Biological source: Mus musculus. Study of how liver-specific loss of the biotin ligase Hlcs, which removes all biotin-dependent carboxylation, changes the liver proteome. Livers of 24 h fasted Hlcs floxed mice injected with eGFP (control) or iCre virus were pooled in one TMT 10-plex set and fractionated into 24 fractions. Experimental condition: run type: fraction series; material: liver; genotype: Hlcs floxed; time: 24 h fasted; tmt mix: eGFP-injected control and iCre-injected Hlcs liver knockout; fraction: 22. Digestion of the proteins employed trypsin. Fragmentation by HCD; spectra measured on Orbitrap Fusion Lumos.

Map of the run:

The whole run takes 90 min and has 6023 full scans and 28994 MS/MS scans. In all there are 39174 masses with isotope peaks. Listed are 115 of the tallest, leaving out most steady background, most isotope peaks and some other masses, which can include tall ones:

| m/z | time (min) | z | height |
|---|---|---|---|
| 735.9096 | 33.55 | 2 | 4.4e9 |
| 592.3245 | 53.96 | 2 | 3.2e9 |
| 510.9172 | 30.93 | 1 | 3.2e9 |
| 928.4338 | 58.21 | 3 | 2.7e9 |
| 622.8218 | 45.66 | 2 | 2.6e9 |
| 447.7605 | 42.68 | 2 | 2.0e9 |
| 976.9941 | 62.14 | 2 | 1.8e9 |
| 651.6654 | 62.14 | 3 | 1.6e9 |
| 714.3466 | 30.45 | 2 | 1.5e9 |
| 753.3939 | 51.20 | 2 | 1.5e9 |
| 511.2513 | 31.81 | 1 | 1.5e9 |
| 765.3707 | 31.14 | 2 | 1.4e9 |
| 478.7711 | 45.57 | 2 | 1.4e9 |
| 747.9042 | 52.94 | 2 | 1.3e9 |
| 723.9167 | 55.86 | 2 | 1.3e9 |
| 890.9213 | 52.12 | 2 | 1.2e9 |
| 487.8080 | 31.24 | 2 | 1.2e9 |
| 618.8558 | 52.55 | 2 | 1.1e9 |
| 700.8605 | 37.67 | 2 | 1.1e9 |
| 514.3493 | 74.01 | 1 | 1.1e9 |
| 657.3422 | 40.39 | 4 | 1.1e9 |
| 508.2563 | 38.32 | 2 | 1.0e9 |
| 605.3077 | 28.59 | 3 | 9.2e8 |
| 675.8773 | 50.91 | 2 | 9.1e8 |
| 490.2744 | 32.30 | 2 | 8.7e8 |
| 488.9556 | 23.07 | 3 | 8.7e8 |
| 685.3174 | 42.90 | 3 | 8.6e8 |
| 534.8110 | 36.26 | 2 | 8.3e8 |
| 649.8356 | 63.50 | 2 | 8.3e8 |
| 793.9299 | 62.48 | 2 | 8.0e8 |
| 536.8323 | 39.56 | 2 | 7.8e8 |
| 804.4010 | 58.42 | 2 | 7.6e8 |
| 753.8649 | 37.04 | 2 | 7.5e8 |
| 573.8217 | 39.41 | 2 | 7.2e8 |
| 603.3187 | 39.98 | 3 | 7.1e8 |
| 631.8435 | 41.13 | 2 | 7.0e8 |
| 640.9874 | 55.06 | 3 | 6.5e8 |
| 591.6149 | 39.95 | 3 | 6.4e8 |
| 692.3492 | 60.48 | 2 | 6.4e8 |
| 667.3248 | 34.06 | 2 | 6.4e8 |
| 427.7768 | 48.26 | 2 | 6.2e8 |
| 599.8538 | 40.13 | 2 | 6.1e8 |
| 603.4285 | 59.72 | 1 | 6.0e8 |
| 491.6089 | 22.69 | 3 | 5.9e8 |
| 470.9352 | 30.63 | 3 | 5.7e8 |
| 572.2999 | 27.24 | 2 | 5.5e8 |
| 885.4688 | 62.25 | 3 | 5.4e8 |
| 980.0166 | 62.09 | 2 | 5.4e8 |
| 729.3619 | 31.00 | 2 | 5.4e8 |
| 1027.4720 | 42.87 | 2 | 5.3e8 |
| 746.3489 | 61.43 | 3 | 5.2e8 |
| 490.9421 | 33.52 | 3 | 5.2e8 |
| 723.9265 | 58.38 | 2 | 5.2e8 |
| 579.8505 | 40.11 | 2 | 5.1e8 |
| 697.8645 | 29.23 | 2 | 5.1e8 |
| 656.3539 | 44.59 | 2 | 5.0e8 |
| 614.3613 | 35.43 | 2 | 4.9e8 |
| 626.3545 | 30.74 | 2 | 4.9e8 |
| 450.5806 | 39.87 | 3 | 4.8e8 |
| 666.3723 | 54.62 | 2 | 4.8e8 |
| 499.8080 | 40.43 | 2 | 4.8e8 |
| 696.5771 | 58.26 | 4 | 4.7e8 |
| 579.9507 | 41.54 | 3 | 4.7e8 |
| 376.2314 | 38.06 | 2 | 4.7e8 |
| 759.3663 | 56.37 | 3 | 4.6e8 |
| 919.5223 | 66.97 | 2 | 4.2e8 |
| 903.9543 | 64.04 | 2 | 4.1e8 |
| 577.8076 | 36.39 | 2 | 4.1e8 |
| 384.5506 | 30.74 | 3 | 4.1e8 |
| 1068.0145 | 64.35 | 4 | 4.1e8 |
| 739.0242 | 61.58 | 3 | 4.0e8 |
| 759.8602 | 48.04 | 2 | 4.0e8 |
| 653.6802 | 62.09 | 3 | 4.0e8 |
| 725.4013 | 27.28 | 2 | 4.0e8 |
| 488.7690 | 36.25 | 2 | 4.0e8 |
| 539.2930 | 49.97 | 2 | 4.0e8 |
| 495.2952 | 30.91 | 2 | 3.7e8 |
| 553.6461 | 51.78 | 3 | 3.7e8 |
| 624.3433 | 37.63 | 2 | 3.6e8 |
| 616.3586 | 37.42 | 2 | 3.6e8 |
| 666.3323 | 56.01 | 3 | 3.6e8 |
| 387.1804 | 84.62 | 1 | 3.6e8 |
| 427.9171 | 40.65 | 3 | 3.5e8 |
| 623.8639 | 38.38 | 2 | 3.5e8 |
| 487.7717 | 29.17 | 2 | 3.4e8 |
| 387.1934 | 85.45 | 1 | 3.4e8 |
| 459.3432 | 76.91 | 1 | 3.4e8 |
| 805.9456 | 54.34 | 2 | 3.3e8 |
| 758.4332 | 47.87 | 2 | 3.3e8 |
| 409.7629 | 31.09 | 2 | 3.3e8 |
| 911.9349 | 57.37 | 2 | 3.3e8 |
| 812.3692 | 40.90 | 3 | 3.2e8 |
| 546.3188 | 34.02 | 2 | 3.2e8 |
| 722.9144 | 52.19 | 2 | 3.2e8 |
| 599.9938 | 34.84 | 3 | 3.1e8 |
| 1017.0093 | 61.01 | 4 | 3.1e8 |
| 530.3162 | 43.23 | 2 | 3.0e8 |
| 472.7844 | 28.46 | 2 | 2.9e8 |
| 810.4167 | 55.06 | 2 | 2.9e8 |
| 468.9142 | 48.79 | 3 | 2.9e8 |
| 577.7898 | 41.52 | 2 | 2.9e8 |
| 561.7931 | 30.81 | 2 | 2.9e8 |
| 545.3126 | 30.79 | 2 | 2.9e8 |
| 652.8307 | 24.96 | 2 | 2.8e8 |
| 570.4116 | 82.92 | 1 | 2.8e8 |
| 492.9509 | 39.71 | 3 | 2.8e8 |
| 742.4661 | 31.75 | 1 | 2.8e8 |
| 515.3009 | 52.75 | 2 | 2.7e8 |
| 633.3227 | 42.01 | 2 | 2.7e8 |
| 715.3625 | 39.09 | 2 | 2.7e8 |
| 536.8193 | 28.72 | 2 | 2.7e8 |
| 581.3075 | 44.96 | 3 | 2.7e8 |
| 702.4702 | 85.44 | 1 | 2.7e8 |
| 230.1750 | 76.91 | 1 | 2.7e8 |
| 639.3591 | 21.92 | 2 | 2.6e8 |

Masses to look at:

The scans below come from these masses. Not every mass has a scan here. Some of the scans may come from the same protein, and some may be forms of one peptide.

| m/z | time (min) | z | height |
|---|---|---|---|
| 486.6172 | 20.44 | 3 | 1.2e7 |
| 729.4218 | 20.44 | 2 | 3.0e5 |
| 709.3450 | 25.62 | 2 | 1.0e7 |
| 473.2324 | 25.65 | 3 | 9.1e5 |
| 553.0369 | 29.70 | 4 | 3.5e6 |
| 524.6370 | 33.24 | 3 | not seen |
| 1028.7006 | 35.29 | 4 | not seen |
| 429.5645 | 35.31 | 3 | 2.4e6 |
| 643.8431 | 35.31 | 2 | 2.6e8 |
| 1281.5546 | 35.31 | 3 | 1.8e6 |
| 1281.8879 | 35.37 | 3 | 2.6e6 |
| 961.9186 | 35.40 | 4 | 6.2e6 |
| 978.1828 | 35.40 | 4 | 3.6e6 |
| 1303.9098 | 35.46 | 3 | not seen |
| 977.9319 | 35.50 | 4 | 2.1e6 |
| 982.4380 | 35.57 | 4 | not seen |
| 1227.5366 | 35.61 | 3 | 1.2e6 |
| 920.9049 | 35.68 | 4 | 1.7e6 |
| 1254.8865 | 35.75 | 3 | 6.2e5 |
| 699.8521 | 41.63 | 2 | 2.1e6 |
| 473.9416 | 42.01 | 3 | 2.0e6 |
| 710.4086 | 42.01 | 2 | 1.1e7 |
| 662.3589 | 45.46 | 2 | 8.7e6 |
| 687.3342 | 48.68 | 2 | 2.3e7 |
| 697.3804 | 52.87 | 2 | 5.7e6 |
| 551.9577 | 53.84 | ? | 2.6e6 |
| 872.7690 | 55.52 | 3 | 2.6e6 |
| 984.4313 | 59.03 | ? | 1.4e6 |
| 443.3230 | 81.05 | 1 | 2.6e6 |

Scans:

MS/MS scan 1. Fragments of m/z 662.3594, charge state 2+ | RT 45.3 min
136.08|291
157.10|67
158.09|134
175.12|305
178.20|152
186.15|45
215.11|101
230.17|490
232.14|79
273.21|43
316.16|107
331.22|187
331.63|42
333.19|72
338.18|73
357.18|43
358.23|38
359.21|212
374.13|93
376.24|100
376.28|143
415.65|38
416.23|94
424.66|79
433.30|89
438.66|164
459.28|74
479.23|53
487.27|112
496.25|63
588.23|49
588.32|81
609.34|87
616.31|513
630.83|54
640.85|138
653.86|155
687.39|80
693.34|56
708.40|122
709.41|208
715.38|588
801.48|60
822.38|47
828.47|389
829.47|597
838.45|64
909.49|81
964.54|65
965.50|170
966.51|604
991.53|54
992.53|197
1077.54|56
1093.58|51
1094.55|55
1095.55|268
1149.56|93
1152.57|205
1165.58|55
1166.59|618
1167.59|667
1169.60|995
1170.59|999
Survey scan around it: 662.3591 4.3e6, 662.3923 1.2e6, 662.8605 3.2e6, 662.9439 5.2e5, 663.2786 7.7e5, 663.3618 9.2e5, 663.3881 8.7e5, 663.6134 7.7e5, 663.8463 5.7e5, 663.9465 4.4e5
Proposed peptides:
1. [TMT6plex]-EGAEVLYTGR [0.99]
Protein: Glutathione hydrolase 5 proenzyme (Ggt5, Q9Z2A9)
Fragment annotation:
mz,ion
136.08,immonium Y
158.09,y(1)-NH3
175.12,y(1)
215.11,y(2)-NH3
230.17,whole tag
232.14,y(2)
316.16,y(3)-NH3
331.22,a(1)
333.19,y(3)
357.18,int GAEV
359.21,b(1)
416.23,b(2)
459.28,a(3)
479.23,y(4)-NH3
487.27,b(3)
496.25,y(4)
588.32,a(4)
609.34,y(5)
616.31,b(4)
687.39,a(5)
708.40,y(6)
715.38,b(5)
828.47,b(6)
965.50,y(9)
991.53,b(7)

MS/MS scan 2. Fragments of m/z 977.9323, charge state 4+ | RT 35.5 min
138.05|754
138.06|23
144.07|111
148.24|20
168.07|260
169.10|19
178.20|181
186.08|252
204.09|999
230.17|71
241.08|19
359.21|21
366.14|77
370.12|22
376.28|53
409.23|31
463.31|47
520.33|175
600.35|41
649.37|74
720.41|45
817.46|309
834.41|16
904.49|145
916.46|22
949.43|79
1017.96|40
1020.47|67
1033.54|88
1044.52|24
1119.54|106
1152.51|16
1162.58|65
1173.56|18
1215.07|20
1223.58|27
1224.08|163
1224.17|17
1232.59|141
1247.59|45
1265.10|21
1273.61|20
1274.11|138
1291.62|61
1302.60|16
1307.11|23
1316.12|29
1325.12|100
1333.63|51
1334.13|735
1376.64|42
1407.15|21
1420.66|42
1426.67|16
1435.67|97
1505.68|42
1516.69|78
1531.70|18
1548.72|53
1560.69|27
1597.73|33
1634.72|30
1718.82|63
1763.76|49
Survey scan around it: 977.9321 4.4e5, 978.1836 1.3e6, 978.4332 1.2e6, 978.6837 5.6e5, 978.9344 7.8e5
Proposed peptides:
1. [TMT6plex]-EN[Glycan:HexNAc4Hex3Fuc1]GTDAVQEEEESPAEGSK[TMT6plex] [0.90]
Protein: Hypoxia up-regulated protein 1 (Hyou1, Q9JKR6)
Fragment annotation:
mz,ion
138.05,HexNAc fragment oxonium
144.07,HexNAc fragment oxonium
168.07,HexNAc-2H2O oxonium
169.10,int PA
186.08,HexNAc-H2O oxonium
204.09,HexNAc oxonium
230.17,whole tag
359.21,b(1)
366.14,HexHexNAc oxonium
376.28,y(1)
409.23,y(6)++
463.31,y(2)
520.33,y(3)
649.37,y(4)
720.41,y(5)
817.46,y(6)
904.49,y(7)
916.46,b(7)
1033.54,y(8)
1044.52,b(8)
1162.58,y(9)
1173.56,b(9)
1232.59,Y0++
1273.61,y(10)-H2O
1291.62,y(10)
1302.60,b(10)
1334.13,Y1++
1407.15,Y1+Fuc++
1420.66,y(11)
1435.67,Y2++
1516.69,Y3++
1531.70,y(12)-NH3
1548.72,y(12)
1560.69,b(12)
1597.73,Y4++
1718.82,y(14)

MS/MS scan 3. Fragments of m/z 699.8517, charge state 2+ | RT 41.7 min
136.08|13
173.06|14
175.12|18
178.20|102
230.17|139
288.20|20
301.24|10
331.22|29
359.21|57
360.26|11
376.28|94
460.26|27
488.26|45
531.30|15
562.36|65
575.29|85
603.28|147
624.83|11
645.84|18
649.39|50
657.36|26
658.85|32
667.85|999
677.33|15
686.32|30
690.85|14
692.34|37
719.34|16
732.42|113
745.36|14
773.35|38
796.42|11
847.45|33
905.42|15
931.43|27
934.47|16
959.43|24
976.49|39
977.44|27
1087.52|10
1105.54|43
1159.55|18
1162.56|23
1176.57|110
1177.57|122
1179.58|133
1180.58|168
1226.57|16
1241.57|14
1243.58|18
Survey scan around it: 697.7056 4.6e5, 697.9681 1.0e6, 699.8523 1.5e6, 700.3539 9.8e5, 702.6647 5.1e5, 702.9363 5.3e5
Proposed peptides:
1. [TMT6plex]-EEDM[Oxidation]SWK[TMT6plex] [0.99]
Protein: BRISC and BRCA1-A complex member 1 (Babam1, Q3UI43)
Fragment annotation:
mz,ion
230.17,whole tag
331.22,a(1)
359.21,b(1)
376.28,y(1)
460.26,a(2)
488.26,b(2)
562.36,y(2)
575.29,a(3)
603.28,b(3)
649.39,y(3)
667.85,parent-CH4SO++
686.32,b(4)-CH4SO
690.85,parent-H2O++
732.42,y(4)-CH4SO
773.35,b(5)-CH4SO
796.42,y(4)
847.45,y(5)-CH4SO
959.43,b(6)-CH4SO
976.49,y(6)-CH4SO

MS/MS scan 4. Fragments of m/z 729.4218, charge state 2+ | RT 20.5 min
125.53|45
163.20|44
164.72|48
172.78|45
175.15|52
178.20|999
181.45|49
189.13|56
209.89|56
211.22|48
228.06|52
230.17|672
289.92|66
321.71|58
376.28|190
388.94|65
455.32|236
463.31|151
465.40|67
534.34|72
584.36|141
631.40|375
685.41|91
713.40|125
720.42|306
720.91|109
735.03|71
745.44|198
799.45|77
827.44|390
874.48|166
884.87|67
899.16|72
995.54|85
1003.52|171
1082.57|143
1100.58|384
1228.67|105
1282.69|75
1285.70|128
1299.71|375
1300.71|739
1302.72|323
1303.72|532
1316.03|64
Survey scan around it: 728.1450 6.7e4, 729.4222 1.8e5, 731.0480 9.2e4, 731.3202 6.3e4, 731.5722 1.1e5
Proposed peptides:
1. K[TMT6plex]PEENPASK[TMT6plex] [0.95]
Protein: Eukaryotic translation initiation factor 4B (Eif4b, Q8BGD9)
Fragment annotation:
mz,ion
230.17,whole tag
376.28,y(1)
455.32,b(2)
463.31,y(2)
534.34,y(3)
584.36,b(3)
631.40,y(4)
685.41,a(4)
713.40,b(4)
720.42,parent-H2O++
720.91,parent-NH3++
745.44,y(5)
799.45,a(5)
827.44,b(5)
874.48,y(6)
995.54,b(7)
1003.52,y(7)
1082.57,b(8)
1100.58,y(8)

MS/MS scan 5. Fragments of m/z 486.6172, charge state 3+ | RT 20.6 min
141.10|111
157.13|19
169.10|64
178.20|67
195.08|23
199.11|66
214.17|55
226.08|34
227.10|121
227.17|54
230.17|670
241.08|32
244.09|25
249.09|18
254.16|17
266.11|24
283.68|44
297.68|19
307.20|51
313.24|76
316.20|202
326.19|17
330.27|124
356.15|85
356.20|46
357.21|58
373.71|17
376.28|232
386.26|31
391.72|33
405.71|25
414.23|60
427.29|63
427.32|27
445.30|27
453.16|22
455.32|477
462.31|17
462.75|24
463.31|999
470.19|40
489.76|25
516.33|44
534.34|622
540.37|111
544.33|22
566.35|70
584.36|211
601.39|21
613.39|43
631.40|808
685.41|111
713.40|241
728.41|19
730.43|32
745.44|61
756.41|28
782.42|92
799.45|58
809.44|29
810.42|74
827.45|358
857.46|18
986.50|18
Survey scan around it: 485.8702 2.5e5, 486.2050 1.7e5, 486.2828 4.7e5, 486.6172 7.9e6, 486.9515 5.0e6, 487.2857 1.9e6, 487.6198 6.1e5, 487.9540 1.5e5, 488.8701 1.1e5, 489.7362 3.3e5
Same neutral mass as scan 4, in a different charge state and at about the same time. Shared peaks include scan 4's b(3), b(4), b(5), y(1), y(2), y(3), y(4) and y(5).
Proposed peptides:
1. K[TMT6plex]PEENPASK[TMT6plex] [0.95]
Protein: Eukaryotic translation initiation factor 4B (Eif4b, Q8BGD9)
Fragment annotation:
mz,ion
141.10,int PA-CO
169.10,int PA
199.11,int PE-CO
226.08,int EN-H2O
227.10,int PE
230.17,whole tag
244.09,int EN
283.68,b(3)-H2O++
307.20,y(4)-H2O++
316.20,y(4)++
330.27,a(1)
356.15,int PEE
357.21,b(4)++
376.28,y(1)
405.71,b(5)-NH3++
414.23,b(5)++
427.32,a(2)
445.30,y(2)-H2O
455.32,b(2)
462.75,b(6)++
463.31,y(2)
470.19,int PEEN
489.76,b(7)-NH3++
516.33,y(3)-H2O
534.34,y(3)
566.35,b(3)-H2O
584.36,b(3)
613.39,y(4)-H2O
631.40,y(4)
685.41,a(4)
713.40,b(4)
728.41,y(5)-NH3
745.44,y(5)
799.45,a(5)
809.44,b(5)-H2O
810.42,b(5)-NH3
827.45,b(5)
857.46,y(6)-NH3
986.50,y(7)-NH3

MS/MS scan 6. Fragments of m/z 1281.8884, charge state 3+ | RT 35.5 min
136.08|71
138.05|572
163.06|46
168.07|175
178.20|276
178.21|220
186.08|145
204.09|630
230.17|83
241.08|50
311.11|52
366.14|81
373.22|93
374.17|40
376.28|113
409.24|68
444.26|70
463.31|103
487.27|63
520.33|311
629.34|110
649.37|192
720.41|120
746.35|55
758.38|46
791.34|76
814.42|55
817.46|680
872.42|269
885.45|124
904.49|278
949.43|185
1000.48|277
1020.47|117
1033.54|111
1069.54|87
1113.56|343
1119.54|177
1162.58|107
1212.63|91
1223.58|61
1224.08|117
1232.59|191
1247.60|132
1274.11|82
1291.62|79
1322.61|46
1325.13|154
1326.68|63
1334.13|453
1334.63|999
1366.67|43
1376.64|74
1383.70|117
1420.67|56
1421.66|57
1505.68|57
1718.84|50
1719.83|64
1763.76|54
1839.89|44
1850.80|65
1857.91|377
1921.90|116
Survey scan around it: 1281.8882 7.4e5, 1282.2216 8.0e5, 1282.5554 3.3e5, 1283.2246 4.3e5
Proposed peptides:
1. [TMT6plex]-EN[Glycan:HexNAc2Hex6]GTDAVQEEEESPAEGSK[TMT6plex] with an M+1 precursor [0.90]
Protein: Hypoxia up-regulated protein 1 (Hyou1, Q9JKR6)
Fragment annotation:
mz,ion
138.05,HexNAc fragment oxonium
168.07,HexNAc-2H2O oxonium
186.08,HexNAc-H2O oxonium
204.09,HexNAc oxonium
230.17,whole tag
366.14,HexHexNAc oxonium
376.28,y(1)
409.24,y(6)++
463.31,y(2)
520.33,y(3)
649.37,y(4)
720.41,y(5)
746.35,b(5)
817.46,y(6)
904.49,y(7)
1033.54,y(8)
1162.58,y(9)
1232.59,Y0++
1291.62,y(10)
1334.13,Y1++
1334.63,Y1++ 13C
1420.67,y(11)
1421.66,y(11) 13C
1718.84,y(14)
1719.83,y(14) 13C

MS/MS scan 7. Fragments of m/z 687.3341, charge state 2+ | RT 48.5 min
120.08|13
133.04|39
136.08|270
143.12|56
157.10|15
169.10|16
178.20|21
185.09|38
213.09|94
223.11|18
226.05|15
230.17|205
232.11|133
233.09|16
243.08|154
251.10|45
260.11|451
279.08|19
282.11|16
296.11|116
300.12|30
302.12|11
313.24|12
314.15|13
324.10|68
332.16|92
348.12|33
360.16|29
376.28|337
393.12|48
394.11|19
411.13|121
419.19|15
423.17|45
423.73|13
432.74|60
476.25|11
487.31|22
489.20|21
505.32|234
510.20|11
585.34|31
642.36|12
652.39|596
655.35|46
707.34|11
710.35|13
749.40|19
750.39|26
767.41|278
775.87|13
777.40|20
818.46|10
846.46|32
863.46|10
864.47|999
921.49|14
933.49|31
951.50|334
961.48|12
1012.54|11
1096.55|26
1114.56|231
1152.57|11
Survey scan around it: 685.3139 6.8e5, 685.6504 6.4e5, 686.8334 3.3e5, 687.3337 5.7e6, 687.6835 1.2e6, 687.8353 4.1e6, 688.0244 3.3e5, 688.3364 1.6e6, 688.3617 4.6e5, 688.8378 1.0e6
Proposed peptides:
1. VC[Carbamidomethyl]YSPDFEK[TMT6plex] [0.99]
Protein: Glutathione S-transferase Mu 4 (Gstm4, Q8R5I6) (or a close relative)
Fragment annotation:
mz,ion
120.08,immonium F
133.04,immonium C(cam)
136.08,immonium Y
157.10,int SP-CO
185.09,int SP
213.09,int PD
223.11,int YS-CO
230.17,whole tag
232.11,a(2)
233.09,int YS-H2O
251.10,int YS
260.11,b(2)
282.11,int SPD-H2O
296.11,int C[Carbamidomethyl]Y-CO
300.12,int SPD
324.10,int C[Carbamidomethyl]Y
360.16,int PDF
376.28,y(1)
393.12,int C[Carbamidomethyl]YS-H2O
411.13,int C[Carbamidomethyl]YS
423.17,b(3)
423.73,y(5)-H2O++
432.74,y(5)++
476.25,y(6)++
487.31,y(2)-H2O
489.20,int PDFE
505.32,y(2)
510.20,b(4)
652.39,y(3)
749.40,y(4)-H2O
750.39,y(4)-NH3
767.41,y(4)
846.46,y(5)-H2O
864.47,y(5)
933.49,y(6)-H2O
951.50,y(6)
1096.55,y(7)-H2O
1114.56,y(7)

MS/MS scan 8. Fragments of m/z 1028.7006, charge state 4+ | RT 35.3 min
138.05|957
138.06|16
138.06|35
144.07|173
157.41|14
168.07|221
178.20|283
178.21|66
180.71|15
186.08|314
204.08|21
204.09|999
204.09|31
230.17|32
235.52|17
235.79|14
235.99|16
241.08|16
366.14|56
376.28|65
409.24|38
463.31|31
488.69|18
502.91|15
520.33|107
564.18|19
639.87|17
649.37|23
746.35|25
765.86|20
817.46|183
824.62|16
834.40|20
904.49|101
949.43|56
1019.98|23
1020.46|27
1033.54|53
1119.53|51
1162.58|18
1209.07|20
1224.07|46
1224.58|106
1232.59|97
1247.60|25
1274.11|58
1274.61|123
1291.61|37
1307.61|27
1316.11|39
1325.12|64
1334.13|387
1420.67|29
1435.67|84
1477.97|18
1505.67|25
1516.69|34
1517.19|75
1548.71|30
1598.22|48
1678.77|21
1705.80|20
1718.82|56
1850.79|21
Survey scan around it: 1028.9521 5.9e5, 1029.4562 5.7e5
Proposed peptides:
1. [TMT6plex]-ENGTDAVQEEEESPAEGSK[TMT6plex] carrying about 1648 Da of N-glycan of unsettled composition [0.90]
Protein: Hypoxia up-regulated protein 1 (Hyou1, Q9JKR6)
Fragment annotation:
mz,ion
138.05,HexNAc fragment oxonium
144.07,HexNAc fragment oxonium
168.07,HexNAc-2H2O oxonium
186.08,HexNAc-H2O oxonium
204.09,HexNAc oxonium
230.17,whole tag
366.14,HexHexNAc oxonium
376.28,y(1)
409.24,y(6)++
463.31,y(2)
520.33,y(3)
649.37,y(4)
746.35,b(5)
765.86,y(12)-H2O++
817.46,y(6)
904.49,y(7)
1033.54,y(8)
1162.58,y(9)
1232.59,Y0++
1291.61,y(10)
1334.13,Y1++
1420.67,y(11)
1435.67,Y2++
1516.69,Y3++
1517.19,Y3++ 13C
1548.71,y(12)
1718.82,y(14)

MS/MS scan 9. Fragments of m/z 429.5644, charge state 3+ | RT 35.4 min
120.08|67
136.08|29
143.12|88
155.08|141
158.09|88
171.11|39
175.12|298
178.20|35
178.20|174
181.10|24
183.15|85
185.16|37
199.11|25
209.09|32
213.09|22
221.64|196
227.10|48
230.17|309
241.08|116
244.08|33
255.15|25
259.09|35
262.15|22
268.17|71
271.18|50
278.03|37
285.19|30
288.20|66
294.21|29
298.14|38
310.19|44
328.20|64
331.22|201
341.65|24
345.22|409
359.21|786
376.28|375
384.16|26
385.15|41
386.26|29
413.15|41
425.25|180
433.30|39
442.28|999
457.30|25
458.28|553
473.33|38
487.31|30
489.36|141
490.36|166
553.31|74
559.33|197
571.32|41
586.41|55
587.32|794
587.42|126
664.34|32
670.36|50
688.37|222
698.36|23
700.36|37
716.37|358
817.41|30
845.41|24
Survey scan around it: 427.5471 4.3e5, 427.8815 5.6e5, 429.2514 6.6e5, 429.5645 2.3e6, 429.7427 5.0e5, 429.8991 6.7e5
Proposed peptides:
1. [TMT6plex]-EVEEEPGLR [0.99]
Protein: Hypoxia up-regulated protein 1 (Hyou1, Q9JKR6)
Fragment annotation:
mz,ion
143.12,int GL-CO
155.08,int PG
158.09,y(1)-NH3
171.11,int GL
175.12,y(1)
199.11,int EP-CO
209.09,int EP-H2O
221.64,y(4)++
227.10,int EP
230.17,whole tag
241.08,int EE-H2O
259.09,int EE
268.17,int PGL
271.18,y(2)-NH3
288.20,y(2)
328.20,y(3)-NH3
331.22,a(1)
345.22,y(3)
359.21,b(1)
425.25,y(4)-NH3
442.28,y(4)
458.28,b(2)
553.31,y(5)-H2O
559.33,a(3)
571.32,y(5)
587.32,b(3)
688.37,a(4)
698.36,b(4)-H2O
700.36,y(6)
716.37,b(4)
817.41,a(5)
845.41,b(5)

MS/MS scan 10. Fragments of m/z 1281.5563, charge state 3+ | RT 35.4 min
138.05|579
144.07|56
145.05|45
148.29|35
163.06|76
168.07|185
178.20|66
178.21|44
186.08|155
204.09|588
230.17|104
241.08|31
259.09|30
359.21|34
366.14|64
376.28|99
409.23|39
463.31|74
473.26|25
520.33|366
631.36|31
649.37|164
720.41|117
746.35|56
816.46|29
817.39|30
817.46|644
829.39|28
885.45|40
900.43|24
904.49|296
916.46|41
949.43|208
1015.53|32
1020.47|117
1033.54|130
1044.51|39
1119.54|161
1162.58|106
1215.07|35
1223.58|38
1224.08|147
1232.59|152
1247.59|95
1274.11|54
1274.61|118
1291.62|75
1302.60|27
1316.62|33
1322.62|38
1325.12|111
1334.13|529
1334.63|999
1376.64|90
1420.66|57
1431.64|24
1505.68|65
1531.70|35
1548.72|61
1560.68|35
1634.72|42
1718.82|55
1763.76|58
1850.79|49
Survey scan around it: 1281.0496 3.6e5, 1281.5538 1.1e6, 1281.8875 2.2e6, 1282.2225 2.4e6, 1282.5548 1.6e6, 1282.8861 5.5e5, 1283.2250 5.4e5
Proposed peptides:
1. [TMT6plex]-EN[Glycan:HexNAc2Hex6]GTDAVQEEEESPAEGSK[TMT6plex] [0.90]
Protein: Hypoxia up-regulated protein 1 (Hyou1, Q9JKR6)
Fragment annotation:
mz,ion
138.05,HexNAc fragment oxonium
144.07,HexNAc fragment oxonium
168.07,HexNAc-2H2O oxonium
186.08,HexNAc-H2O oxonium
204.09,HexNAc oxonium
230.17,whole tag
241.08,int EE-H2O
259.09,int EE
359.21,b(1)
366.14,HexHexNAc oxonium
376.28,y(1)
409.23,y(6)++
463.31,y(2)
473.26,b(2)
520.33,y(3)
631.36,y(4)-H2O
649.37,y(4)
720.41,y(5)
746.35,b(5)
817.39,b(6)
817.46,y(6)
904.49,y(7)
916.46,b(7)
1015.53,y(8)-H2O
1033.54,y(8)
1044.51,b(8)
1162.58,y(9)
1232.59,Y0++
1274.61,a(10)
1291.62,y(10)
1302.60,b(10)
1334.13,Y1++
1334.63,Y1++ 13C
1420.66,y(11)
1431.64,b(11)
1531.70,y(12)-NH3
1548.72,y(12)
1560.68,b(12)
1718.82,y(14)

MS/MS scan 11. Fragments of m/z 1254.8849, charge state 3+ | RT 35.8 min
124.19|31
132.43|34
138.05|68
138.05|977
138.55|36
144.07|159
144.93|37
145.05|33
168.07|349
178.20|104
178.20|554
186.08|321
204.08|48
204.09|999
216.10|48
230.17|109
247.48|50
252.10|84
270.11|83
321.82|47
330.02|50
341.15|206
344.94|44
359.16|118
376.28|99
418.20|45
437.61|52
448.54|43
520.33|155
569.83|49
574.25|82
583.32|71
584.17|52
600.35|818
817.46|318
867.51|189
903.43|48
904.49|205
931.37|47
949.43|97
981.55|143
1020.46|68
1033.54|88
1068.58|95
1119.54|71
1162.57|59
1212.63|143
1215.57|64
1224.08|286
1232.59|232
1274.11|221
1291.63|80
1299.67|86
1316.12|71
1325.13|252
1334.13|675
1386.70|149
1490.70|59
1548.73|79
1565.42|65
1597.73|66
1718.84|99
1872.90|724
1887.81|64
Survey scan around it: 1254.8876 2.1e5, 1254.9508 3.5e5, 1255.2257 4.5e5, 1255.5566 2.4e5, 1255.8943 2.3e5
Proposed peptides:
1. [TMT6plex]-EN[Glycan:HexNAc4Hex3]GTDAVQEEEESPAEGSK[TMT6plex] [0.90]
Protein: Hypoxia up-regulated protein 1 (Hyou1, Q9JKR6)
Fragment annotation:
mz,ion
138.05,HexNAc fragment oxonium
144.07,HexNAc fragment oxonium
168.07,HexNAc-2H2O oxonium
186.08,HexNAc-H2O oxonium
204.09,HexNAc oxonium
230.17,whole tag
376.28,y(1)
520.33,y(3)
817.46,y(6)
904.49,y(7)
1033.54,y(8)
1162.57,y(9)
1232.59,Y0++
1291.63,y(10)
1334.13,Y1++
1548.73,y(12)
1597.73,Y4++
1718.84,y(14)

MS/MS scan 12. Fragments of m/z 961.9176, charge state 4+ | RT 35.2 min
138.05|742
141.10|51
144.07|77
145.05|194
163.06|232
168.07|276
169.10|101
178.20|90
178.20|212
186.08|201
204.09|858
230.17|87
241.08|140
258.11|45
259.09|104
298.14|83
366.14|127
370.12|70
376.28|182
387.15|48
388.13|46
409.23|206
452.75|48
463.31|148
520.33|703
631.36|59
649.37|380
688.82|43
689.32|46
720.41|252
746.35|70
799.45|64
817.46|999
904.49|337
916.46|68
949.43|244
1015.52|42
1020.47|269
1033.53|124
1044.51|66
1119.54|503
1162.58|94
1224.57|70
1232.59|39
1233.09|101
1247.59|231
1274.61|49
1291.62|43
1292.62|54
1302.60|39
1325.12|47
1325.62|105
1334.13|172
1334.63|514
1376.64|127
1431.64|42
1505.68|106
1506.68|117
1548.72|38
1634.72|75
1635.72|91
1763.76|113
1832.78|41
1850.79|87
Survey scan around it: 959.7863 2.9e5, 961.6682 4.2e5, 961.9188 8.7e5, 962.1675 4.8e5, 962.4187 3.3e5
Proposed peptides:
1. [TMT6plex]-EN[Glycan:HexNAc2Hex6]GTDAVQEEEESPAEGSK[TMT6plex] with an M+2 precursor [0.90]
Protein: Hypoxia up-regulated protein 1 (Hyou1, Q9JKR6)
Fragment annotation:
mz,ion
138.05,HexNAc fragment oxonium
141.10,int PA-CO
144.07,HexNAc fragment oxonium
168.07,HexNAc-2H2O oxonium
169.10,int PA
186.08,HexNAc-H2O oxonium
204.09,HexNAc oxonium
230.17,whole tag
241.08,int EE-H2O
258.11,int QE
259.09,int EE
298.14,int PAE
366.14,HexHexNAc oxonium
370.12,int EEE-H2O
376.28,y(1)
387.15,int QEE
388.13,int EEE
409.23,y(6)++
452.75,y(7)++
463.31,y(2)
520.33,y(3)
631.36,y(4)-H2O
649.37,y(4)
720.41,y(5)
746.35,b(5)
799.45,y(6)-H2O
817.46,y(6)
904.49,y(7)
916.46,b(7)
1015.52,y(8)-H2O
1033.53,y(8)
1044.51,b(8)
1162.58,y(9)
1232.59,Y0++
1233.09,Y0++ 13C
1274.61,a(10)
1291.62,y(10)
1292.62,y(10) 13C
1302.60,b(10)
1334.13,Y1++
1334.63,Y1++ 13C
1431.64,b(11)
1548.72,y(12)

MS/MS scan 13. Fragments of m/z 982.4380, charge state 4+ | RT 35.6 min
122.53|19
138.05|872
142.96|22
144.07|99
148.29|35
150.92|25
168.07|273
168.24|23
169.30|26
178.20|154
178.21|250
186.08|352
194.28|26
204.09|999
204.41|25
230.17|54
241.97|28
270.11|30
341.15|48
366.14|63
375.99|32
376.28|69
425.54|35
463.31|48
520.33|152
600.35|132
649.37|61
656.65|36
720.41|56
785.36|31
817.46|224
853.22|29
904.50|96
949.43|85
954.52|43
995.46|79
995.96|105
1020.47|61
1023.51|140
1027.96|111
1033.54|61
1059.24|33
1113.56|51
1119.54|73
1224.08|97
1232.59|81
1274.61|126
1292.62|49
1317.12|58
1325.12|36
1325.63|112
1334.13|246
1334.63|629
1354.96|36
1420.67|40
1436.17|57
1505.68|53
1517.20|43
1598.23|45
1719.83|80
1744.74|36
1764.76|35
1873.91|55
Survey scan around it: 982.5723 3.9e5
Proposed peptides:
1. [TMT6plex]-EN[Glycan:HexNAc4Hex4]GTDAVQEEEESPAEGSK[TMT6plex] with an M+2 precursor [0.90]
Protein: Hypoxia up-regulated protein 1 (Hyou1, Q9JKR6)
Fragment annotation:
mz,ion
138.05,HexNAc fragment oxonium
144.07,HexNAc fragment oxonium
168.07,HexNAc-2H2O oxonium
186.08,HexNAc-H2O oxonium
204.09,HexNAc oxonium
230.17,whole tag
366.14,HexHexNAc oxonium
376.28,y(1)
463.31,y(2)
520.33,y(3)
649.37,y(4)
720.41,y(5)
817.46,y(6)
904.50,y(7)
1033.54,y(8)
1232.59,Y0++
1334.13,Y1++
1334.63,Y1++ 13C
1420.67,y(11)

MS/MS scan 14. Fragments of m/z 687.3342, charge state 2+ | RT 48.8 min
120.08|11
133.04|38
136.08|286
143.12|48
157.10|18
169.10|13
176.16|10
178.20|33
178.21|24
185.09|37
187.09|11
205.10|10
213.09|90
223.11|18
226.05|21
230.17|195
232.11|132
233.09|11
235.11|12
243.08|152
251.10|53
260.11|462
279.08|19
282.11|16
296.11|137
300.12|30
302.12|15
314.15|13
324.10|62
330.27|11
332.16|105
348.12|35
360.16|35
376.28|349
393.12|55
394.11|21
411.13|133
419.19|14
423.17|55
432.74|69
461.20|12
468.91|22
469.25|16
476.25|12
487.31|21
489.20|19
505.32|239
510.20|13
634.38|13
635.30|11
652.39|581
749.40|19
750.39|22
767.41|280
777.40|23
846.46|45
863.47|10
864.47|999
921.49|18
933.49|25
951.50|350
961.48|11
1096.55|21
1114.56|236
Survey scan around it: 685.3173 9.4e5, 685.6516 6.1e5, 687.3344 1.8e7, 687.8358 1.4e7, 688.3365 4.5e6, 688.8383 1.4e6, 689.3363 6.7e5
The same precursor as scan 7 and at about the same time. Shared peaks include that scan's y(2), y(3), y(4), y(5), y(5)++, y(6), y(6)++ and y(7).
Proposed peptides:
1. VC[Carbamidomethyl]YSPDFEK[TMT6plex] [0.99]
Protein: Glutathione S-transferase Mu 4 (Gstm4, Q8R5I6) (or a close relative)
Fragment annotation:
mz,ion
120.08,immonium F
133.04,immonium C(cam)
136.08,immonium Y
157.10,int SP-CO
185.09,int SP
213.09,int PD
223.11,int YS-CO
230.17,whole tag
232.11,a(2)
233.09,int YS-H2O
251.10,int YS
260.11,b(2)
282.11,int SPD-H2O
296.11,int C[Carbamidomethyl]Y-CO
300.12,int SPD
324.10,int C[Carbamidomethyl]Y
360.16,int PDF
376.28,y(1)
393.12,int C[Carbamidomethyl]YS-H2O
411.13,int C[Carbamidomethyl]YS
423.17,b(3)
432.74,y(5)++
476.25,y(6)++
487.31,y(2)-H2O
489.20,int PDFE
505.32,y(2)
510.20,b(4)
634.38,y(3)-H2O
652.39,y(3)
749.40,y(4)-H2O
750.39,y(4)-NH3
767.41,y(4)
846.46,y(5)-H2O
864.47,y(5)
933.49,y(6)-H2O
951.50,y(6)
1096.55,y(7)-H2O
1114.56,y(7)

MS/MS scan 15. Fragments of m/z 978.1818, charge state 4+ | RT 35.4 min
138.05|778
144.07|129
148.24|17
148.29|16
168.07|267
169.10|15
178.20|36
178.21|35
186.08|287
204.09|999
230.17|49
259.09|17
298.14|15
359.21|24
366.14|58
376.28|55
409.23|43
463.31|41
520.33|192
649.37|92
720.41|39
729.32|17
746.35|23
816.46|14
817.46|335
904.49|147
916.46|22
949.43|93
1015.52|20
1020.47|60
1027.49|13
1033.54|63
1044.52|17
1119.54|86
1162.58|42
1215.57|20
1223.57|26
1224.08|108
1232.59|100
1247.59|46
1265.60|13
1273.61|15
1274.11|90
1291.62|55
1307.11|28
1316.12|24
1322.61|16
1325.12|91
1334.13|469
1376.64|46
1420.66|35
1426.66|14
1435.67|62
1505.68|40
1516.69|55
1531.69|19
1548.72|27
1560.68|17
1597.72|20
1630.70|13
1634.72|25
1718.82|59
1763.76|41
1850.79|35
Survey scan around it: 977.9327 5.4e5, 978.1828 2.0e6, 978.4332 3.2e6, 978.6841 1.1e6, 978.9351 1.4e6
Proposed peptides:
1. [TMT6plex]-EN[Glycan:HexNAc4Hex3Fuc1]GTDAVQEEEESPAEGSK[TMT6plex] with an M+1 precursor [0.90]
Protein: Hypoxia up-regulated protein 1 (Hyou1, Q9JKR6)
Fragment annotation:
mz,ion
138.05,HexNAc fragment oxonium
144.07,HexNAc fragment oxonium
168.07,HexNAc-2H2O oxonium
169.10,int PA
186.08,HexNAc-H2O oxonium
204.09,HexNAc oxonium
230.17,whole tag
259.09,int EE
298.14,int PAE
359.21,b(1)
366.14,HexHexNAc oxonium
376.28,y(1)
409.23,y(6)++
463.31,y(2)
520.33,y(3)
649.37,y(4)
720.41,y(5)
729.32,b(5)-NH3
746.35,b(5)
817.46,y(6)
904.49,y(7)
916.46,b(7)
1015.52,y(8)-H2O
1027.49,b(8)-NH3
1033.54,y(8)
1044.52,b(8)
1162.58,y(9)
1232.59,Y0++
1273.61,y(10)-H2O
1291.62,y(10)
1334.13,Y1++
1420.66,y(11)
1435.67,Y2++
1516.69,Y3++
1531.69,y(12)-NH3
1548.72,y(12)
1560.68,b(12)
1597.72,Y4++
1630.70,b(13)-NH3
1718.82,y(14)

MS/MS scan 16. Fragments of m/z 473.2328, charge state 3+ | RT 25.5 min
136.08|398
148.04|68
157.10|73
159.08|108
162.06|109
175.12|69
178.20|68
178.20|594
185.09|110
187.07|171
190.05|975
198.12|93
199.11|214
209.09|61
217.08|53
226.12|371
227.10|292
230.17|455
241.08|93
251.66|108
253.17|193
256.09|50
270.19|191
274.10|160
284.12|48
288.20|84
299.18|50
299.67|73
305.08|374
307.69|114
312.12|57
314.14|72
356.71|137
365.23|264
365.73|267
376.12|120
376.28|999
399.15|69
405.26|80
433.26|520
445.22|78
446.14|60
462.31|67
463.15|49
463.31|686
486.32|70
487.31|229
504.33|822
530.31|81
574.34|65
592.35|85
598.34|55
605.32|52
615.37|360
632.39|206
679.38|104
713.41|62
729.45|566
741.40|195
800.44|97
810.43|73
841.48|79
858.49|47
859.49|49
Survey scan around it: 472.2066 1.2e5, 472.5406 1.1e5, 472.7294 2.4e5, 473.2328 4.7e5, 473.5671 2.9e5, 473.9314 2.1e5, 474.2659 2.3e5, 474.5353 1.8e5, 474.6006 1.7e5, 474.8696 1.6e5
Proposed peptides:
1. [Acetyl]-M[Oxidation]DASPEPQQK[TMT6plex] [0.99]
Protein: Sulfate anion transporter 1 (Slc26a1, P58735)
Fragment annotation:
mz,ion
157.10,int SP-CO
159.08,int AS
162.06,a(1)
185.09,int SP
187.07,int DA
190.05,b(1)
198.12,int PQ-CO
199.11,int PE-CO
209.09,int PE-H2O
226.12,int PQ
227.10,int PE
230.17,whole tag
241.08,b(2)-CH4SO
256.09,int DAS-H2O
274.10,int DAS
305.08,b(2)
312.12,b(3)-CH4SO
314.14,int SPE
356.71,y(4)-NH3++
365.23,y(4)++
376.12,b(3)
376.28,y(1)
399.15,b(4)-CH4SO
463.15,b(4)
486.32,y(2)-H2O
487.31,y(2)-NH3
504.33,y(2)
615.37,y(3)-NH3
632.39,y(3)
729.45,y(4)
858.49,y(5)
859.49,y(5) 13C

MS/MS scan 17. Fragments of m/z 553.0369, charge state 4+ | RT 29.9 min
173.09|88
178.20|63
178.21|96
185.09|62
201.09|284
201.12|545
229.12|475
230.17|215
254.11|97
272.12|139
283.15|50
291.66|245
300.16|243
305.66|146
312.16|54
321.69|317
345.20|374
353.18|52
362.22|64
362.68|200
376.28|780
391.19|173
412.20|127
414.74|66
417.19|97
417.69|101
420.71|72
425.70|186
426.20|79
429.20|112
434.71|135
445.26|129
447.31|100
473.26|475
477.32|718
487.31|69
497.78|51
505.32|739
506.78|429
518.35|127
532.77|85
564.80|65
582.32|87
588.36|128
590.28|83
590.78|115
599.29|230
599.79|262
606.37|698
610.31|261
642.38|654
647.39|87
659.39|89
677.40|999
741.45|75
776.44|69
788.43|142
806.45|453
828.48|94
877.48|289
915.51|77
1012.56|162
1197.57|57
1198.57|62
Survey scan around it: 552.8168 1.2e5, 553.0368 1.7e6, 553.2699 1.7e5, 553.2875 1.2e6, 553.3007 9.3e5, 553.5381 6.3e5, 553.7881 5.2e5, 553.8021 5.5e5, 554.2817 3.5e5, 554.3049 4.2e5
Proposed peptides:
1. [TMT6plex]-DQHNGSLTDPSSVHEK[TMT6plex] [0.99]
Protein: Vacuole membrane protein 1 (Vmp1, Q99KU0)
Fragment annotation:
mz,ion
185.09,int PS
201.12,int SL
230.17,whole tag
254.11,int PSS-H2O
272.12,int PSS
305.66,b(3)++
321.69,y(3)++
345.20,b(1)
362.22,y(4)-H2O++
362.68,b(4)++
376.28,y(1)
391.19,b(5)++
414.74,y(5)++
425.70,b(6)-H2O++
426.20,b(6)-NH3++
434.71,b(6)++
445.26,a(2)
473.26,b(2)
487.31,y(2)-H2O
497.78,y(7)-H2O++
505.32,y(2)
506.78,y(7)++
532.77,b(8)-H2O++
582.32,a(3)
590.28,b(9)-H2O++
590.78,b(9)-NH3++
599.29,b(9)++
599.79,b(9)++ 13C
610.31,b(3)
642.38,y(3)
741.45,y(4)
828.48,y(5)
915.51,y(6)
1012.56,y(7)
1197.57,b(9)
1198.57,b(9) 13C

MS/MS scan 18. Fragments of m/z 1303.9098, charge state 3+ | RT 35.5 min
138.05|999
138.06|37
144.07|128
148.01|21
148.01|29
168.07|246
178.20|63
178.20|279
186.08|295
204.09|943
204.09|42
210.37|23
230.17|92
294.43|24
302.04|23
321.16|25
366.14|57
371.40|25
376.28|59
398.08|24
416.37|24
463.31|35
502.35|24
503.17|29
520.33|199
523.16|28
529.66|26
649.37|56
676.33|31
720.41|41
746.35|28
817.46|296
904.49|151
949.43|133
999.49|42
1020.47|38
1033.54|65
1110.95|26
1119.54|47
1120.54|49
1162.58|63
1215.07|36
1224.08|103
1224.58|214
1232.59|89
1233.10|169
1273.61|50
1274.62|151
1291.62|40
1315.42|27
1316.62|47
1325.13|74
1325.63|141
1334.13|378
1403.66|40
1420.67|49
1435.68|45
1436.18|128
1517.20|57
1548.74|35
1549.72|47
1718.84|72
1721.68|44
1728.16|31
Proposed peptides:
1. [TMT6plex]-ENGTDAVQEEEESPAEGSK[TMT6plex] with an N-glycan of about 1445 Da, composition not settled, taking the precursor as the M+1 isotope peak [0.90]
Protein: Hypoxia up-regulated protein 1 (Hyou1, Q9JKR6)
Fragment annotation:
mz,ion
138.05,HexNAc fragment oxonium
144.07,HexNAc fragment oxonium
168.07,HexNAc-2H2O oxonium
186.08,HexNAc-H2O oxonium
204.09,HexNAc oxonium
230.17,whole tag
366.14,HexHexNAc oxonium
376.28,y(1)
463.31,y(2)
520.33,y(3)
649.37,y(4)
720.41,y(5)
746.35,b(5)
817.46,y(6)
904.49,y(7)
1033.54,y(8)
1162.58,y(9)
1232.59,Y0++
1233.10,Y0++ 13C
1273.61,y(10)-H2O
1291.62,y(10)
1334.13,Y1++
1420.67,y(11)
1435.68,Y2++
1436.18,Y2++ 13C
1548.74,y(12)
1718.84,y(14)

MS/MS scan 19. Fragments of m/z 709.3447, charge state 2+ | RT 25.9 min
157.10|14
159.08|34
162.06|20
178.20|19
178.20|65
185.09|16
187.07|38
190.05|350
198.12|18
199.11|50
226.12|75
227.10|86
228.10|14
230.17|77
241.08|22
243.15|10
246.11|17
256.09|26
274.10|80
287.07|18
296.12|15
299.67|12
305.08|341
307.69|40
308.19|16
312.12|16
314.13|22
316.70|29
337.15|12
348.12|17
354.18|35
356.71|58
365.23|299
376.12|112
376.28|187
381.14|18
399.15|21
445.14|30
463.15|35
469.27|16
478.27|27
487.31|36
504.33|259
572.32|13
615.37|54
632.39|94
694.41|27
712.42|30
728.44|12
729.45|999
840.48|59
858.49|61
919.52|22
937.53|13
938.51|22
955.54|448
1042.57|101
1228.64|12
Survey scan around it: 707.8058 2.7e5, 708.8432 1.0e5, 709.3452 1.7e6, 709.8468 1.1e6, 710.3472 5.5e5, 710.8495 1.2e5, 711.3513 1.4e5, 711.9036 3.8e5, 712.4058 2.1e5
The same neutral mass as scan 16, in a different charge state and at about the same time. The peaks in common include scan 16's b(2), b(3), b(4), y(1), y(2), y(3), y(4) and y(5).
Proposed peptides:
1. [Acetyl]-M[Oxidation]DASPEPQQK[TMT6plex] [0.99]
Protein: Sulfate anion transporter 1 (Slc26a1, P58735)
Fragment annotation:
mz,ion
157.10,int SP-CO
159.08,int AS
162.06,a(1)
185.09,int SP
187.07,int DA
190.05,b(1)
198.12,int PQ-CO
199.11,int PE-CO
226.12,int PQ
227.10,int PE
230.17,whole tag
241.08,b(2)-CH4SO
256.09,int DAS-H2O
274.10,int DAS
287.07,b(2)-H2O
296.12,int SPE-H2O
305.08,b(2)
312.12,b(3)-CH4SO
314.13,int SPE
348.12,a(3)
354.18,int PQQ
376.12,b(3)
376.28,y(1)
399.15,b(4)-CH4SO
445.14,b(4)-H2O
463.15,b(4)
469.27,y(6)-H2O++
478.27,y(6)++
487.31,y(2)-NH3
504.33,y(2)
615.37,y(3)-NH3
632.39,y(3)
712.42,y(4)-NH3
729.45,y(4)
840.48,y(5)-H2O
858.49,y(5)
937.53,y(6)-H2O
938.51,y(6)-NH3
955.54,y(6)
1042.57,y(7)
1228.64,y(9)

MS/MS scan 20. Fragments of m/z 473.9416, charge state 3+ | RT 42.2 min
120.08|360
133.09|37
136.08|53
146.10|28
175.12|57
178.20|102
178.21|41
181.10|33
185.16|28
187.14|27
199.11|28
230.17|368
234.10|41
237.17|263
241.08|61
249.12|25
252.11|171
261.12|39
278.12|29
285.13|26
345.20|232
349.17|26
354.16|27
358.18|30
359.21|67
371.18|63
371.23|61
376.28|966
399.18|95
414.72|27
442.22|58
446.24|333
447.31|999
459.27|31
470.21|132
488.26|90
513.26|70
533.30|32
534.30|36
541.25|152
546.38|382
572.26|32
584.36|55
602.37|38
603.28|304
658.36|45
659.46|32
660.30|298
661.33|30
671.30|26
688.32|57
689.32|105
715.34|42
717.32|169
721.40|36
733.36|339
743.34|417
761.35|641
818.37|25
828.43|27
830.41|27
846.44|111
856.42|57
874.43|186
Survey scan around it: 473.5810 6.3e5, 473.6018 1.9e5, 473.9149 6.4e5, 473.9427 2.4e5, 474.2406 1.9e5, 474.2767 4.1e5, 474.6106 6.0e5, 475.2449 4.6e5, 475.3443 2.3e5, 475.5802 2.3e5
Proposed peptides:
1. [TMT6plex]-EEDGTLVAK[TMT6plex] [0.99]
Protein: Selenoprotein O (Selenoo, B9EJ24)
Fragment annotation:
mz,ion
230.17,whole tag
359.21,b(1)
371.23,int GTLV
376.28,y(1)
447.31,y(2)
488.26,b(2)
546.38,y(3)
603.28,b(3)
659.46,y(4)
660.30,b(4)
733.36,a(5)
743.34,b(5)-H2O
761.35,b(5)
846.44,a(6)
856.42,b(6)-H2O
874.43,b(6)

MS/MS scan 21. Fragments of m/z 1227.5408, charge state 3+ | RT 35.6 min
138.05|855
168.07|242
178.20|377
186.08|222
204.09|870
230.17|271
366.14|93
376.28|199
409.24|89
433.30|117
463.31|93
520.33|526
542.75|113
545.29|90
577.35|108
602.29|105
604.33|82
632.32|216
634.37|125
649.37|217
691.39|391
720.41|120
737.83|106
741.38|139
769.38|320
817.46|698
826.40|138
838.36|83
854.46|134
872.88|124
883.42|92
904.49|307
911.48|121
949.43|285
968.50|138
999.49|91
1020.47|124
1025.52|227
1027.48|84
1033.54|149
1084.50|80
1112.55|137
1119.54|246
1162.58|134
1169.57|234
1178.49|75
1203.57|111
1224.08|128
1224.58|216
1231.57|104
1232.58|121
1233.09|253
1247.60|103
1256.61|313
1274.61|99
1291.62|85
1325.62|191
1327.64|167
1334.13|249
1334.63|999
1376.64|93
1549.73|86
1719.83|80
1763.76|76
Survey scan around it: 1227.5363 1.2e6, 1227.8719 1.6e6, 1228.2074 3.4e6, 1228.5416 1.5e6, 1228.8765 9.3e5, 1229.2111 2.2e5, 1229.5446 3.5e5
Proposed peptides:
1. [TMT6plex]-EN[Glycan:HexNAc2Hex5]GTDAVQEEEESPAEGSK[TMT6plex] [0.90]
Protein: Hypoxia up-regulated protein 1 (Hyou1, Q9JKR6)
Fragment annotation:
mz,ion
138.05,HexNAc fragment oxonium
168.07,HexNAc-2H2O oxonium
186.08,HexNAc-H2O oxonium
204.09,HexNAc oxonium
230.17,whole tag
366.14,HexHexNAc oxonium
376.28,y(1)
409.24,y(6)++
463.31,y(2)
520.33,y(3)
649.37,y(4)
720.41,y(5)
817.46,y(6)
904.49,y(7)
1027.48,b(8)-NH3
1033.54,y(8)
1162.58,y(9)
1232.58,Y0++
1233.09,Y0++ 13C
1291.62,y(10)
1334.13,Y1++

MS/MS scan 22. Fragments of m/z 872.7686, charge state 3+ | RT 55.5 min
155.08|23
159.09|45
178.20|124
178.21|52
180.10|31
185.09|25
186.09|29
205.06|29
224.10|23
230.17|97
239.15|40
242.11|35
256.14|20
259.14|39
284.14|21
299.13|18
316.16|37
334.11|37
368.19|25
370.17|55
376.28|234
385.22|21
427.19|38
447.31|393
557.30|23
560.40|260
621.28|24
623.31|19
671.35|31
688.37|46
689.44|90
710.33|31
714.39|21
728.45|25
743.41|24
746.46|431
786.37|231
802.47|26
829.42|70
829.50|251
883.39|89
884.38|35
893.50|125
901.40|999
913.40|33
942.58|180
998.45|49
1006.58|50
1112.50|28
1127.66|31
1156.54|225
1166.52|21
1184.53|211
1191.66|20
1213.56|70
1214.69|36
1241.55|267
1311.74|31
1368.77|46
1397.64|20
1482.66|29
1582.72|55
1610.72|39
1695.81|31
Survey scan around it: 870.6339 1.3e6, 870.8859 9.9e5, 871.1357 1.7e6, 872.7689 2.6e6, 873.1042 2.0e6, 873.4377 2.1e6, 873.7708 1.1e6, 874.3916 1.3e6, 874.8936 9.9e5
Proposed peptides:
1. VREATNDDPWGPSGQLM[Oxidation]GEIAK[TMT6plex] [0.99]
Protein: Clathrin interactor 1 (Clint1, Q99KN9)
Fragment annotation:
mz,ion
155.08,int GP
159.09,immonium W
185.09,int PS
186.09,int GQ
205.06,int M[Oxidation]G
224.10,int GPS-H2O
230.17,whole tag
239.15,b(2)-NH3
242.11,int GPS
256.14,int PW-CO
284.14,int PW
299.13,int GPSG
334.11,int M[Oxidation]GE
368.19,b(3)-NH3
370.17,int PSGQ
376.28,y(1)
385.22,b(3)
447.31,y(2)
557.30,b(5)
560.40,y(3)
621.28,b(11)++
671.35,b(6)
688.37,y(11)++
689.44,y(4)
728.45,y(5)-H2O
746.46,y(5)
786.37,b(7)
829.50,y(6)-CH4SO
883.39,b(8)-H2O
884.38,b(8)-NH3
893.50,y(6)
901.40,b(8)
942.58,y(7)-CH4SO
998.45,b(9)
1006.58,y(7)
1112.50,b(21)-NH3++
1127.66,y(9)-CH4SO
1156.54,a(10)
1166.52,b(10)-H2O
1184.53,b(10)
1191.66,y(9)
1213.56,a(11)
1214.69,y(10)-CH4SO
1241.55,b(11)
1311.74,y(11)-CH4SO
1368.77,y(12)-CH4SO
1482.66,b(14)
1582.72,a(15)
1610.72,b(15)

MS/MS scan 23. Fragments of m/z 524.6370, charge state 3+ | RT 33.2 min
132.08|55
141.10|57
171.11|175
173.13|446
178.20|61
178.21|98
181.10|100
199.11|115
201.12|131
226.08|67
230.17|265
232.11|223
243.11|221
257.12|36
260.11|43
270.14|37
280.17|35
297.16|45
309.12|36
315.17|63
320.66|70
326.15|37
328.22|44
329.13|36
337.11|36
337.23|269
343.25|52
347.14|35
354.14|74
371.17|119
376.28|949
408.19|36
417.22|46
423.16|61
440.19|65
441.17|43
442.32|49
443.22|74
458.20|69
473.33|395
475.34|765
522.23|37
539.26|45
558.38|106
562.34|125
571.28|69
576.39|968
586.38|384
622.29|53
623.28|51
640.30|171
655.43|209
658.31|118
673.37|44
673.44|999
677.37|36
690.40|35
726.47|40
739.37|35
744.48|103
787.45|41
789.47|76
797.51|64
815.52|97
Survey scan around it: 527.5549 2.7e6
Proposed peptides:
1. TVNQQSVAAPTVK[TMT6plex] [0.99]
Protein: Protein PRRC2C (Prrc2c, Q3TLH4)
Fragment annotation:
mz,ion
171.11,int VA
173.13,a(2)
181.10,int PT-H2O
199.11,int PT
201.12,b(2)
230.17,whole tag
243.11,int NQ
257.12,int QQ
270.14,int APT
297.16,b(3)-H2O
315.17,b(3)
328.22,y(4)-H2O++
337.23,y(4)++
371.17,int NQQ
376.28,y(1)
443.22,b(4)
458.20,int NQQS
475.34,y(2)
558.38,y(3)-H2O
571.28,b(5)
576.39,y(3)
640.30,b(6)-H2O
655.43,y(4)-H2O
658.31,b(6)
673.44,y(4)
726.47,y(5)-H2O
739.37,b(7)-H2O
744.48,y(5)
797.51,y(6)-H2O
815.52,y(6)

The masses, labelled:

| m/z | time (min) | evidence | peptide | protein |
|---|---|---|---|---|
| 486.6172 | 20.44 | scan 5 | K[TMT6plex]PEENPASK[TMT6plex] | Eif4b |
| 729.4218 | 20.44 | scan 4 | K[TMT6plex]PEENPASK[TMT6plex] | Eif4b |
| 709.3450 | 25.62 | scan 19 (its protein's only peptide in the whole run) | [Acetyl]-M[Oxidation]DASPEPQQK[TMT6plex] | Slc26a1 (rests on one peptide) |
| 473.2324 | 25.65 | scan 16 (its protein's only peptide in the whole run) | [Acetyl]-M[Oxidation]DASPEPQQK[TMT6plex] | Slc26a1 (rests on one peptide) |
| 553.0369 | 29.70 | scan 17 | [TMT6plex]-DQHNGSLTDPSSVHEK[TMT6plex] | Vmp1 |
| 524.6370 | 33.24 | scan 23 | TVNQQSVAAPTVK[TMT6plex] | Prrc2c |
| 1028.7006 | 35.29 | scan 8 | [TMT6plex]-ENGTDAVQEEEESPAEGSK[TMT6plex], glycosylated (about 1648 Da of glycan, composition uncertain) | Hyou1 |
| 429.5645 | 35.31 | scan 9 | [TMT6plex]-EVEEEPGLR | Hyou1 |
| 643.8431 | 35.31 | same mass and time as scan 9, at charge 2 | [TMT6plex]-EVEEEPGLR | Hyou1 |
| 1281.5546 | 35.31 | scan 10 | [TMT6plex]-EN[Glycan:HexNAc2Hex6]GTDAVQEEEESPAEGSK[TMT6plex] | Hyou1 |
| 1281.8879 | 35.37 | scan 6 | [TMT6plex]-EN[Glycan:HexNAc2Hex6]GTDAVQEEEESPAEGSK[TMT6plex] with an M+1 precursor | Hyou1 |
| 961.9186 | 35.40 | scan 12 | [TMT6plex]-EN[Glycan:HexNAc2Hex6]GTDAVQEEEESPAEGSK[TMT6plex] with an M+2 precursor | Hyou1 |
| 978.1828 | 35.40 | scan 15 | [TMT6plex]-EN[Glycan:HexNAc4Hex3Fuc1]GTDAVQEEEESPAEGSK[TMT6plex] with an M+1 precursor | Hyou1 |
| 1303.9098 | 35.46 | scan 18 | [TMT6plex]-ENGTDAVQEEEESPAEGSK[TMT6plex], glycosylated (about 1445 Da of glycan, composition uncertain), taking the precursor as the M+1 isotope peak | Hyou1 |
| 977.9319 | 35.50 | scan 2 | [TMT6plex]-EN[Glycan:HexNAc4Hex3Fuc1]GTDAVQEEEESPAEGSK[TMT6plex] | Hyou1 |
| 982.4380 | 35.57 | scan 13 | [TMT6plex]-EN[Glycan:HexNAc4Hex4]GTDAVQEEEESPAEGSK[TMT6plex] with an M+2 precursor | Hyou1 |
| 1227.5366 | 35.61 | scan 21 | [TMT6plex]-EN[Glycan:HexNAc2Hex5]GTDAVQEEEESPAEGSK[TMT6plex] | Hyou1 |
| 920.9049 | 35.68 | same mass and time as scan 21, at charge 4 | [TMT6plex]-EN[Glycan:HexNAc2Hex5]GTDAVQEEEESPAEGSK[TMT6plex] | Hyou1 |
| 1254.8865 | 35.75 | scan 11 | [TMT6plex]-EN[Glycan:HexNAc4Hex3]GTDAVQEEEESPAEGSK[TMT6plex] | Hyou1 |
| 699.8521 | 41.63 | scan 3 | [TMT6plex]-EEDM[Oxidation]SWK[TMT6plex] | Babam1 |
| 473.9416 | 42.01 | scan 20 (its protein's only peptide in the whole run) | [TMT6plex]-EEDGTLVAK[TMT6plex] | Selenoo (rests on one peptide) |
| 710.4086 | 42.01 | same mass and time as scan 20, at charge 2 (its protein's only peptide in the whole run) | [TMT6plex]-EEDGTLVAK[TMT6plex] | Selenoo (rests on one peptide) |
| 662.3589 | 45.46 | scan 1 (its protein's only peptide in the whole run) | [TMT6plex]-EGAEVLYTGR | Ggt5 (rests on one peptide) |
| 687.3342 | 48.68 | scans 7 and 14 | VC[Carbamidomethyl]YSPDFEK[TMT6plex] | Gstm4 (or a close relative) |
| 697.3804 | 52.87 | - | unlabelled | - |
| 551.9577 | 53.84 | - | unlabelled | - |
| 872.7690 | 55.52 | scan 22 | VREATNDDPWGPSGQLM[Oxidation]GEIAK[TMT6plex] | Clint1 |
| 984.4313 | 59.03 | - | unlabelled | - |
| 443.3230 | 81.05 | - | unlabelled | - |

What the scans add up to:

- Scans 2, 6, 8, 9, 10, 11, 12, 13, 15, 18 and 21: 2 peptides of Hypoxia up-regulated protein 1 (Hyou1, Q9JKR6). These scans cover residues 452-460 and 595-613 of its 999 residues.